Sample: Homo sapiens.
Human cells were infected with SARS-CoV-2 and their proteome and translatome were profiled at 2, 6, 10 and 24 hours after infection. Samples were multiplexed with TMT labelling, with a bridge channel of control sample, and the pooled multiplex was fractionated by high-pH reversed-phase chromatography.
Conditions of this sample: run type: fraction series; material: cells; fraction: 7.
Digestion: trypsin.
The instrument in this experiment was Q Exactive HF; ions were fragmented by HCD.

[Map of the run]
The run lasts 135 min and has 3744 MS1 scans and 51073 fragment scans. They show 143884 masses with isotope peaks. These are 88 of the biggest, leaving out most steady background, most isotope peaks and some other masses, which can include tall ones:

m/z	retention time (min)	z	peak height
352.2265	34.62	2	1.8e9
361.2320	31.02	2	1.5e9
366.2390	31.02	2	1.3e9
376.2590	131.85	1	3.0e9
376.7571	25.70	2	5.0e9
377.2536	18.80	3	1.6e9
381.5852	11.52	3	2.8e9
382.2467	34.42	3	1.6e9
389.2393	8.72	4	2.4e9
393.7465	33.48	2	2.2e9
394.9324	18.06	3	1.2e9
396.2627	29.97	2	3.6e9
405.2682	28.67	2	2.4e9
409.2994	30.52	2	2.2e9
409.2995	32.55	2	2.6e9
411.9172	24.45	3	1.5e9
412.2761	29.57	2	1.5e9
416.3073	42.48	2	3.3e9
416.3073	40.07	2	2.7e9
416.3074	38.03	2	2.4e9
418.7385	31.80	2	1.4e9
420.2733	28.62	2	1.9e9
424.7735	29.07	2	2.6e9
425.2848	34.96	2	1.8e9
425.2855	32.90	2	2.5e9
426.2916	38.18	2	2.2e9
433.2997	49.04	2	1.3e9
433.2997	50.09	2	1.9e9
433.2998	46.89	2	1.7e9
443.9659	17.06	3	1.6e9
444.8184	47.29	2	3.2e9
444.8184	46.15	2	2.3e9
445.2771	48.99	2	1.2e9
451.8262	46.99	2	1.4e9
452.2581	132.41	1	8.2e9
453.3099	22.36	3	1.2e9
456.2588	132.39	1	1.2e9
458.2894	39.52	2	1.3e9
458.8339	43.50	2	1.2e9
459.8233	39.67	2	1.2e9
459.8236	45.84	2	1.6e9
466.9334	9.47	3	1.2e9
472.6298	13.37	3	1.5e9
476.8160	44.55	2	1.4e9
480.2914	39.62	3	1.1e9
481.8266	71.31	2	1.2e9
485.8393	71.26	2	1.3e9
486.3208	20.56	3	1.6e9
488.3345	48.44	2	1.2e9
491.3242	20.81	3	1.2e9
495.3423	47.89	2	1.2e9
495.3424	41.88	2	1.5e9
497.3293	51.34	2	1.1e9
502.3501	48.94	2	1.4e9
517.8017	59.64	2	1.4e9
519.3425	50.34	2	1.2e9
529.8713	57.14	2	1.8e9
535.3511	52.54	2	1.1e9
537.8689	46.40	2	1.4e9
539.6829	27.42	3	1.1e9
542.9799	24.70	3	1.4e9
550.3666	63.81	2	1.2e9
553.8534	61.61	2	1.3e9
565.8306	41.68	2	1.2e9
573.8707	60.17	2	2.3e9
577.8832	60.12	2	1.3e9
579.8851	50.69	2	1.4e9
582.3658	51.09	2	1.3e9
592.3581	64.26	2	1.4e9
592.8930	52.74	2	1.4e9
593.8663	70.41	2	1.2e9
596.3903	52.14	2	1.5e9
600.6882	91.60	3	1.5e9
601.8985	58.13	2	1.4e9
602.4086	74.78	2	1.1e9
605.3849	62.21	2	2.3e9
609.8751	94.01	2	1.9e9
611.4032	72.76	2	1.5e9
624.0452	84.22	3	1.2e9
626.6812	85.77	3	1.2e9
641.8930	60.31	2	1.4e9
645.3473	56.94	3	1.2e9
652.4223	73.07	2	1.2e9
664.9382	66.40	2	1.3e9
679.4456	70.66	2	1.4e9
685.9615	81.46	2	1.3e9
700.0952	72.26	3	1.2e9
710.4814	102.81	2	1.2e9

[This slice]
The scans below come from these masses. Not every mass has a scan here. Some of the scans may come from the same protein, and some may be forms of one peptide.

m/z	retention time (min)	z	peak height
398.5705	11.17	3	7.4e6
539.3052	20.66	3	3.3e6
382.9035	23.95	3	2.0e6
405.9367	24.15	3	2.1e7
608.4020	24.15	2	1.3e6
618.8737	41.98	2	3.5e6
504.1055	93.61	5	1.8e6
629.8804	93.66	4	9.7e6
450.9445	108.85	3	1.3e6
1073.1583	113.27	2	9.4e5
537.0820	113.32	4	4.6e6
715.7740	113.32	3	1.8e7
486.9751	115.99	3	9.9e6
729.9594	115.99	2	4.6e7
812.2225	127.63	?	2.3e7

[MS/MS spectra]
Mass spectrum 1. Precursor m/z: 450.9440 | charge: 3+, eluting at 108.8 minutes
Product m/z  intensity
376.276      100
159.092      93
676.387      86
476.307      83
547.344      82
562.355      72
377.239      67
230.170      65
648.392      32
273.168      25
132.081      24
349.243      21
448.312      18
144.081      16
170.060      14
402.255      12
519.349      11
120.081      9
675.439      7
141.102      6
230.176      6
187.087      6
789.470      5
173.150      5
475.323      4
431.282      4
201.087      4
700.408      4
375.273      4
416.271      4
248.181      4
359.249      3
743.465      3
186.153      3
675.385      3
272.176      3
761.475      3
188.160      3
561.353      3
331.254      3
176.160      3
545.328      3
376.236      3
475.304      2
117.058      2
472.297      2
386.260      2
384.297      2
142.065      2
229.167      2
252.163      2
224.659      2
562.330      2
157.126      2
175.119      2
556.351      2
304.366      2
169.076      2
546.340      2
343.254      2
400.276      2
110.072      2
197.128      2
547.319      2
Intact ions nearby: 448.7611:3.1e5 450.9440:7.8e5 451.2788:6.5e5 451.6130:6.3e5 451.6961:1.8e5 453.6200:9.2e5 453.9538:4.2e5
Match: (+229.16)-FVAELWK(+229.16) [99%]
From: Myosin-10 (MYH10, P35580)
Peak identities: 376.276: y1, 159.092: imm. W, 676.387: b4, 476.307: b2, 547.344: b3, 562.355: y2, 377.239: b1, 230.170: tag ion, 648.392: a4, 273.168: y2-17^2, 349.243: a1, 448.312: a2, 519.349: a3, 120.081: imm. F, 675.439: y3, 789.470: b5, 201.087: int AE, 359.249: y1-17, 761.475: a5, 545.328: y2-17

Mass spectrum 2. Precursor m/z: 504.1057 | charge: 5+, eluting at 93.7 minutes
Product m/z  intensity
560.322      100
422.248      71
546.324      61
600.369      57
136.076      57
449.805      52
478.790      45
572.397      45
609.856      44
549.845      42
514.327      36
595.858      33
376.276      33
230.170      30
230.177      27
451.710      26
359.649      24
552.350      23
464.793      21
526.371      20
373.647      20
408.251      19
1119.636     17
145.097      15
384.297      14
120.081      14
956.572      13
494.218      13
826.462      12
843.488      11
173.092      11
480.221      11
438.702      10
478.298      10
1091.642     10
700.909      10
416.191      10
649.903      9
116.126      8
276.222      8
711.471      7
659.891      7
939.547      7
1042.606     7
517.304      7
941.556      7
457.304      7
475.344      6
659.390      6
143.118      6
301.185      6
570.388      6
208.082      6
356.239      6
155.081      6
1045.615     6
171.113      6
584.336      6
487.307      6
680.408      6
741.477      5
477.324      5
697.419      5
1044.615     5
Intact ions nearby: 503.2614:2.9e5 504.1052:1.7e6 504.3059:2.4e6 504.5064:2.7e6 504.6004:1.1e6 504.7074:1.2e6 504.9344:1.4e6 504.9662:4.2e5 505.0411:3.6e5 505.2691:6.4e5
Match: (+229.16)-NTRLEIYVVTAEGLRPVK(+229.16) [99%]
From: DNA damage-binding protein 1 (DDB1, Q16531)
Peak identities: 560.322: b7^2, 422.248: b5^2, 600.369: y9^2, 136.076: imm. Y, 449.805: y6^2, 478.790: b6^2, 572.397: y3, 609.856: b8^2, 549.845: y8^2, 514.327: y7^2, 376.276: y1, 230.170: tag ion, 1119.636: b7, 145.097: int TA-28, 956.572: b6, 826.462: b5-17, 843.488: b5, 173.092: int TA, 1091.642: a7, 700.909: b10-18^2, 649.903: y10^2, 711.471: y4-17, 659.891: b9^2 isotope, 939.547: b6-17, 475.344: y2, 659.390: b9^2, 143.118: int GL-28, 301.185: b3^2, 356.239: y4-17^2, 155.081: int TA-18, 171.113: int GL, 584.336: b3-17, 697.419: b4-17

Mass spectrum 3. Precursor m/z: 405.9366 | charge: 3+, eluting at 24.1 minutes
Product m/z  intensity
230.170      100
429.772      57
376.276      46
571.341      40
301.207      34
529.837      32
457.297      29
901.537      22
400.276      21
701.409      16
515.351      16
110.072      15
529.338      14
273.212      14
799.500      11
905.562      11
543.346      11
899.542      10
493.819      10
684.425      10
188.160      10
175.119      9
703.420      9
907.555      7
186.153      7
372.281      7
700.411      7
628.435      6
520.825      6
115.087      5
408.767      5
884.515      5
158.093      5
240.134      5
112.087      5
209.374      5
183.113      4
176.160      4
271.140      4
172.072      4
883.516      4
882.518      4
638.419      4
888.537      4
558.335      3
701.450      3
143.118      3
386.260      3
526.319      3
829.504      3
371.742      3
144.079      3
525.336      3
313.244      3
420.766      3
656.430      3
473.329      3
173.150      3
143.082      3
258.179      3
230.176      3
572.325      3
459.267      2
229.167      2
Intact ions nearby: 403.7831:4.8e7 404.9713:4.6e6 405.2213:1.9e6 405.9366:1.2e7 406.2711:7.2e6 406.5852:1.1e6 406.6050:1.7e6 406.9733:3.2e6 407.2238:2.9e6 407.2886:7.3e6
Match: (+229.16)-AVGNLRK(+229.16) [99%]
From: Serotransferrin (TF, P02787)
Peak identities: 230.170: tag ion, 376.276: y1, 571.341: b4, 301.207: b1, 457.297: b3, 400.276: b2, 515.351: y2-17, 273.212: a1, 799.500: y5-17, 543.346: a4, 684.425: b5, 372.281: a2, 628.435: y3-17, 408.767: y5^2, 112.087: imm. R-17, 271.140: int VGN, 371.742: y4-17^2, 420.766: b6^2, 656.430: a5, 258.179: y2-17^2

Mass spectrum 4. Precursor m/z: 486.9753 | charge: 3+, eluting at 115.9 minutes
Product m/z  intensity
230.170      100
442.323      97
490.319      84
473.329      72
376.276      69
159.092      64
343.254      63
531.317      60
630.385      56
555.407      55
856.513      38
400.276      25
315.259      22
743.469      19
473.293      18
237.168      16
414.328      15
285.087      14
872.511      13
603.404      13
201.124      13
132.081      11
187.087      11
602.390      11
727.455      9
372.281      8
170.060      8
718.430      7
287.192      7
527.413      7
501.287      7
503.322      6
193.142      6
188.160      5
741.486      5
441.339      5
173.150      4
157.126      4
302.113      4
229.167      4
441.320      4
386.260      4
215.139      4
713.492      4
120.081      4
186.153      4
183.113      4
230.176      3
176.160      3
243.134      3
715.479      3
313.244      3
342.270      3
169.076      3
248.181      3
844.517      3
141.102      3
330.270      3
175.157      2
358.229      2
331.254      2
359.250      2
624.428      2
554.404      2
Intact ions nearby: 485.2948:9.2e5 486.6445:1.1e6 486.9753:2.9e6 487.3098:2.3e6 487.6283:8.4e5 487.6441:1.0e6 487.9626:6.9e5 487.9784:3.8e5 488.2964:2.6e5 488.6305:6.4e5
Match: (+229.16)-LVLWDINK(+229.16) [99%]
From: Estradiol 17-beta-dehydrogenase 11 (HSD17B11, Q8NBQ5) (or a close relative)
Peak identities: 230.170: tag ion, 442.323: b2, 490.319: y2, 376.276: y1, 159.092: imm. W, 343.254: b1, 555.407: b3, 856.513: b5, 315.259: a1, 473.293: y2-17, 414.328: a2, 603.404: y3, 718.430: y4, 527.413: a3, 741.486: b4, 302.113: int WD, 713.492: a4, 359.250: y1-17

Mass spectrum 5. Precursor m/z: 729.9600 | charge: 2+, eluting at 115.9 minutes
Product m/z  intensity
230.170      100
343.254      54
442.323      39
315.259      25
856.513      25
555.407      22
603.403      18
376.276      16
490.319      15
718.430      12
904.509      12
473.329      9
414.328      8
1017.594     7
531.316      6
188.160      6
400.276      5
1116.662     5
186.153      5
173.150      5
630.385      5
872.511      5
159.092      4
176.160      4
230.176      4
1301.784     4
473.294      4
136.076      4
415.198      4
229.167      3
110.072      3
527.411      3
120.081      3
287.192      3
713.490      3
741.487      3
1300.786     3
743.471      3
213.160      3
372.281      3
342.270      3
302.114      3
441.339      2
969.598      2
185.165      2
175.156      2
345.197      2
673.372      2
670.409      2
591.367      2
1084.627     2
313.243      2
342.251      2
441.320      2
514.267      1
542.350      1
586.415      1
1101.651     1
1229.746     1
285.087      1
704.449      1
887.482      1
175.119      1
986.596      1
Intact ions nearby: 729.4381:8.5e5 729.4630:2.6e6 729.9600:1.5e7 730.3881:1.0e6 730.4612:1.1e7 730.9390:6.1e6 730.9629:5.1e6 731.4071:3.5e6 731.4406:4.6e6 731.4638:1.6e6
Same neutral mass as scan 4, at another charge and at about the same time. The peaks in common include that scan's b2, b3, b4, b5, y1, y2, y3 and y4.
Match: (+229.16)-LVLWDINK(+229.16) [99%]
From: Estradiol 17-beta-dehydrogenase 11 (HSD17B11, Q8NBQ5) (or a close relative)
Peak identities: 230.170: tag ion, 343.254: b1, 442.323: b2, 315.259: a1, 856.513: b5, 555.407: b3, 603.403: y3, 376.276: y1, 490.319: y2, 718.430: y4, 904.509: y5, 414.328: a2, 1017.594: y6, 1116.662: y7, 159.092: imm. W, 473.294: y2-17, 415.198: int LWD, 527.411: a3, 713.490: a4, 741.487: b4, 213.160: int VL, 302.114: int WD, 969.598: b6, 185.165: int VL-28, 514.267: int VLWD, 887.482: y5-17

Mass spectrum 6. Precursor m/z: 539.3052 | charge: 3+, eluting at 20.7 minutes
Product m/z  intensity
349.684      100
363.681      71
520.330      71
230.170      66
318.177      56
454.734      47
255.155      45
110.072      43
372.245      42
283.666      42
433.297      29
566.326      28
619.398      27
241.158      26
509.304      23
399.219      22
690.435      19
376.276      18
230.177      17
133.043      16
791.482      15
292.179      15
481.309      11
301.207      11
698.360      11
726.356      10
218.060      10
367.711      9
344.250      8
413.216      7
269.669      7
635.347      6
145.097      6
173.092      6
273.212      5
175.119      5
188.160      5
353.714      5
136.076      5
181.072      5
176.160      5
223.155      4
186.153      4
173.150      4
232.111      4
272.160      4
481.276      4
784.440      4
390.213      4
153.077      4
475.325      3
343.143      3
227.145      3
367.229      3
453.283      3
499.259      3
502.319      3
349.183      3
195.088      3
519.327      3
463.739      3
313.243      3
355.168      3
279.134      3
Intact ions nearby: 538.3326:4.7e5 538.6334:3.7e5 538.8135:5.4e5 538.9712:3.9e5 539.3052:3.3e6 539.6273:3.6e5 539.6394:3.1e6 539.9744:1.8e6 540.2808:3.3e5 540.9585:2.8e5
Match: (+229.16)-AAHGC(+57.02)VTAVSGK(+229.16) [99%]
From: Transforming acidic coiled-coil-containing protein 1 (TACC1, O75410)
Peak identities: 363.681: b5^2, 520.330: y3, 230.170: tag ion, 454.734: b7-18^2, 255.155: b3^2, 110.072: imm. H, 372.245: b2, 283.666: b4^2, 433.297: y2, 566.326: b4, 619.398: y4, 509.304: b3, 690.435: y5, 376.276: y1, 133.043: imm. C(cam), 791.482: y6, 481.309: a3, 301.207: b1, 698.360: a5, 726.356: b5, 218.060: int GC(+57.02), 344.250: a2, 413.216: b6^2, 145.097: int TA-28, 173.092: int TA, 273.212: a1, 272.160: int VTA, 499.259: b8^2, 502.319: y3-18, 195.088: int HG, 463.739: b7^2

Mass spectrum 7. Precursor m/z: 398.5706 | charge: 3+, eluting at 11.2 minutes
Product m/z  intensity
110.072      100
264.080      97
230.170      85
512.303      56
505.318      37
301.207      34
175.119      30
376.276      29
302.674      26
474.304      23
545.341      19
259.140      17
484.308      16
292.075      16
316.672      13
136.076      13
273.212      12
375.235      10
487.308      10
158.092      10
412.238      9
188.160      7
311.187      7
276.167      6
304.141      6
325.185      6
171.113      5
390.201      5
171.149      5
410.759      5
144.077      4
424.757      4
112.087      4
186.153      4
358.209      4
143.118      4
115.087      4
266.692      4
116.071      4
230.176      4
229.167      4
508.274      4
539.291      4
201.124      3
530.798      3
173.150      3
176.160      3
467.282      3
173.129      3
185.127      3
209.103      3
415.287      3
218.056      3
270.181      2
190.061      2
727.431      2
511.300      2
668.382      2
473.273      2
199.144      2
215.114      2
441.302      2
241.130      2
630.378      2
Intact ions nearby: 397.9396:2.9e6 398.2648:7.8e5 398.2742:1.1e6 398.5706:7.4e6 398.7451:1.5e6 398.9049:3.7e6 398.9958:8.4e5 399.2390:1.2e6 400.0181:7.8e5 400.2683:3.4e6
Match: (+229.16)-APNHAVVTR [99%]
From: Serotransferrin (TF, P02787)
Peak identities: 110.072: imm. H, 230.170: tag ion, 512.303: b3, 301.207: b1, 175.119: y1, 474.304: y4, 545.341: y5, 259.140: y2-17, 484.308: a3, 316.672: b4-17^2, 273.212: a1, 375.235: y3, 158.092: y1-17, 276.167: y2, 325.185: b4^2, 171.113: int AV, 171.149: int VV-28, 112.087: imm. R-17, 358.209: y3-17, 143.118: int AV-28, 201.124: int VT, 173.129: int VT-28, 209.103: int HA, 270.181: int AVV, 199.144: int VV

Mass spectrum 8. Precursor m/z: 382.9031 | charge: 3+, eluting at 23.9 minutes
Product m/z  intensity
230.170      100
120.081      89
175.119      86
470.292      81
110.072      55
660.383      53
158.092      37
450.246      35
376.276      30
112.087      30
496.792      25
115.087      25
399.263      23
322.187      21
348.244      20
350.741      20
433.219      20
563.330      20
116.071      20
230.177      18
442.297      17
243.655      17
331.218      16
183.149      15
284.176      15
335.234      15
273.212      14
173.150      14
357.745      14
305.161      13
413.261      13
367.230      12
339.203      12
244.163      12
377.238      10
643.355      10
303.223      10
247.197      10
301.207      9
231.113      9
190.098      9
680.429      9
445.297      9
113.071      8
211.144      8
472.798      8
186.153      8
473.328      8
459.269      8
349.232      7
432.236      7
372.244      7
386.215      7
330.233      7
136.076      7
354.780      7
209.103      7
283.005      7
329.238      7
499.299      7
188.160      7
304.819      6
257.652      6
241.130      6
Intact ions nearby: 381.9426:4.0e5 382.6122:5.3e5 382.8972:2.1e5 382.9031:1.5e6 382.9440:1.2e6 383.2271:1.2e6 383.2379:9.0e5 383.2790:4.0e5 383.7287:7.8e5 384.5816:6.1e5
Match: (+229.16)-TRPLQFR [99%]
From: Aldehyde dehydrogenase, dimeric NADP-preferring (ALDH3A1, P30838)
Peak identities: 230.170: tag ion, 120.081: imm. F, 175.119: y1, 470.292: b2-17, 660.383: y5, 158.092: y1-17, 450.246: y3, 112.087: imm. R-17, 322.187: y2, 433.219: y3-17, 563.330: y4, 331.218: b1, 183.149: int PL-28, 284.176: b3-17^2, 305.161: y2-17, 413.261: b5^2, 339.203: int PLQ, 244.163: b2^2, 643.355: y5-17, 303.223: a1, 680.429: b4-17, 211.144: int PL, 349.232: b4^2, 432.236: y3-18

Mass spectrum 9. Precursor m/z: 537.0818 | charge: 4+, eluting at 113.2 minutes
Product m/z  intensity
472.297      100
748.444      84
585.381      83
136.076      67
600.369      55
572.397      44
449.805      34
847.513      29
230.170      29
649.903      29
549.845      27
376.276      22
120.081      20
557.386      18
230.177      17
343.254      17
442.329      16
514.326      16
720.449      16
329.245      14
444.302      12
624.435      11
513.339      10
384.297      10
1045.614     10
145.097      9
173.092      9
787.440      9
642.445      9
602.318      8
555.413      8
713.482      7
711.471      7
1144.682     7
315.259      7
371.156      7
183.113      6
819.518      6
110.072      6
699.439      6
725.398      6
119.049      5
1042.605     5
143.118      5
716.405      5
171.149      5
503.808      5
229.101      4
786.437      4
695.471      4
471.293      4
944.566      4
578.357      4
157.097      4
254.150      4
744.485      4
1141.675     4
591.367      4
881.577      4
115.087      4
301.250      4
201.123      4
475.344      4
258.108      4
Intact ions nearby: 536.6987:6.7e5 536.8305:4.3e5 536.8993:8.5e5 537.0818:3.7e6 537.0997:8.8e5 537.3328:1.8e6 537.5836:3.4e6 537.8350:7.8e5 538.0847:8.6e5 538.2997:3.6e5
Relative to scan 2, this peptide measures about 371.19 Da lighter. Shared peaks include that scan's y1, y2, y3, y6^2, y7^2, y8^2, y9^2 and y10^2. Moved by the same mass: scan 2's b5 to 472.297 (b2 here), b6 to 585.381 (b3 here), b7 to 748.444 (b4 here).
Match: (+229.16)-LEIYVVTAEGLRPVK(+229.16) [99%]
From: DNA damage-binding protein 1 (DDB1, Q16531)
Peak identities: 472.297: b2, 748.444: b4, 585.381: b3, 136.076: imm. Y, 600.369: y9^2, 572.397: y3, 449.805: y6^2, 847.513: b5, 230.170: tag ion, 649.903: y10^2, 549.845: y8^2, 376.276: y1, 557.386: a3, 343.254: b1, 514.326: y7^2, 720.449: a4, 444.302: a2, 145.097: int TA-28, 173.092: int TA, 711.471: y4-17, 315.259: a1, 183.113: int VT-18, 819.518: a5, 699.439: y11^2, 591.367: y9-18^2, 881.577: y6-17, 201.123: int VT, 475.344: y2, 258.108: int AEG

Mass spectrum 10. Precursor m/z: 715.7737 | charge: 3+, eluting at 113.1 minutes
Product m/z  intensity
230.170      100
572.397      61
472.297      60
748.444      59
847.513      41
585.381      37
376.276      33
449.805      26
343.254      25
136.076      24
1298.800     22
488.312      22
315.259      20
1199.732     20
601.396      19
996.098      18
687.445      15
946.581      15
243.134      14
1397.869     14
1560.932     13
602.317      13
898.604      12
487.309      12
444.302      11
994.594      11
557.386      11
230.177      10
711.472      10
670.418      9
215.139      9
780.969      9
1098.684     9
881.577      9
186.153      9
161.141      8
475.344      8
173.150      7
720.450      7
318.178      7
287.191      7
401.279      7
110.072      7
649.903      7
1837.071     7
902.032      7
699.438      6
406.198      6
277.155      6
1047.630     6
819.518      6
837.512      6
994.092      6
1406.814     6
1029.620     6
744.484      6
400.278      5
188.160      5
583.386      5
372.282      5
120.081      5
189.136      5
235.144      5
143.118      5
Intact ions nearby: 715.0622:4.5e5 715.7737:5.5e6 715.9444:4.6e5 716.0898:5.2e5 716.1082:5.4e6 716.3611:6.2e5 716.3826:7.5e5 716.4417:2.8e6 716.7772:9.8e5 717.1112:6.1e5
The same neutral mass as scan 9, in a different charge state and at about the same time. Shared peaks include scan 9's b4, b5, y1, y2, y3, y6^2, y10^2 and y11^2.
Match: (+229.16)-LEIYVVTAEGLRPVK(+229.16) [99%]
From: DNA damage-binding protein 1 (DDB1, Q16531)
Peak identities: 230.170: tag ion, 572.397: y3, 472.297: b2, 748.444: b4, 847.513: b5, 585.381: b3, 376.276: y1, 449.805: y6^2, 343.254: b1, 136.076: imm. Y, 1298.800: y10, 315.259: a1, 1199.732: y9, 946.581: b6, 243.134: int EI, 1397.869: y11, 1560.932: y12, 898.604: y6, 444.302: a2, 557.386: a3, 711.472: y4-17, 215.139: int EI-28, 780.969: y12^2, 1098.684: y8, 881.577: y6-17, 475.344: y2, 720.450: a4, 649.903: y10^2, 902.032: y14^2, 699.438: y11^2, 406.198: int EIY, 277.155: int IY, 1047.630: b7, 819.518: a5, 837.512: y13^2, 1029.620: b7-18

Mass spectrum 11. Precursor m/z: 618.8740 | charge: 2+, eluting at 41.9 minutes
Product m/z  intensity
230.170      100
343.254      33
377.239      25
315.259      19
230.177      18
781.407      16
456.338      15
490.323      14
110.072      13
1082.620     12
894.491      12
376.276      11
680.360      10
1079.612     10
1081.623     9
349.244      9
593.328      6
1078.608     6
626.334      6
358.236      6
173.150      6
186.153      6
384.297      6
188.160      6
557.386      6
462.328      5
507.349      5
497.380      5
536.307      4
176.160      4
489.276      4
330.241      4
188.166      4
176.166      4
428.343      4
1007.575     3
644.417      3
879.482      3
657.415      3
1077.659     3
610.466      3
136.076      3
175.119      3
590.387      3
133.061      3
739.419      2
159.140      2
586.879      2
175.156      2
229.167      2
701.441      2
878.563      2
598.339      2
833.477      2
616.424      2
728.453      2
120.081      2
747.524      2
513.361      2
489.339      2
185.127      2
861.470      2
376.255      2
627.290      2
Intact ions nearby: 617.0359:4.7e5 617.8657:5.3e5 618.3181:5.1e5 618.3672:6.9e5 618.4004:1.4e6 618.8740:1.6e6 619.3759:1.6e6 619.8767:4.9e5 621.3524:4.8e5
Match: (+229.16)-LITSGC(+57.02)K(+229.16) [99%]
From: Transforming acidic coiled-coil-containing protein 1 (TACC1, O75410)
Peak identities: 230.170: tag ion, 343.254: b1, 315.259: a1, 781.407: y5, 456.338: b2, 894.491: y6, 376.276: y1, 680.360: y4, 593.328: y3, 557.386: b3, 536.307: y2, 428.343: a2, 644.417: b4, 701.441: b5, 833.477: a6, 616.424: a4, 861.470: b6

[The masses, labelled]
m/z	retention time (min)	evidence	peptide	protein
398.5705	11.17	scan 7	(+229.16)-APNHAVVTR	TF
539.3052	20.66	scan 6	(+229.16)-AAHGC(+57.02)VTAVSGK(+229.16)	TACC1
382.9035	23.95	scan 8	(+229.16)-TRPLQFR	ALDH3A1
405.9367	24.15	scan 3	(+229.16)-AVGNLRK(+229.16)	TF
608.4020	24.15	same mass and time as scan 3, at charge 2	(+229.16)-AVGNLRK(+229.16)	TF
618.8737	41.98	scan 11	(+229.16)-LITSGC(+57.02)K(+229.16)	TACC1
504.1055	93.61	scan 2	(+229.16)-NTRLEIYVVTAEGLRPVK(+229.16)	DDB1
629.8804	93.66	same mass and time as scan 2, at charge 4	(+229.16)-NTRLEIYVVTAEGLRPVK(+229.16)	DDB1
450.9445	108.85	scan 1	(+229.16)-FVAELWK(+229.16)	MYH10
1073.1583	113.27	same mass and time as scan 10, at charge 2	(+229.16)-LEIYVVTAEGLRPVK(+229.16)	DDB1
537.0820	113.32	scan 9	(+229.16)-LEIYVVTAEGLRPVK(+229.16)	DDB1
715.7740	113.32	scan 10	(+229.16)-LEIYVVTAEGLRPVK(+229.16)	DDB1
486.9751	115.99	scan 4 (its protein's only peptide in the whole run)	(+229.16)-LVLWDINK(+229.16)	HSD17B11 (or a close relative) (rests on one peptide)
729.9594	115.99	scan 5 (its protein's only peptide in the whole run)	(+229.16)-LVLWDINK(+229.16)	HSD17B11 (or a close relative) (rests on one peptide)
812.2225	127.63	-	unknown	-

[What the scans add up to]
- Scans 2, 9 and 10: 2 peptides of DNA damage-binding protein 1 (DDB1, Q16531). These scans cover residues 36-53 of its 1140 residues.
- Scans 3 and 7: 2 peptides of Serotransferrin (TF, P02787). These scans cover residues 601-609 and 677-683 of its 698 residues.
- Scans 6 and 11: 2 peptides of Transforming acidic coiled-coil-containing protein 1 (TACC1, O75410). These scans cover residues 170-181 and 462-468 of its 805 residues.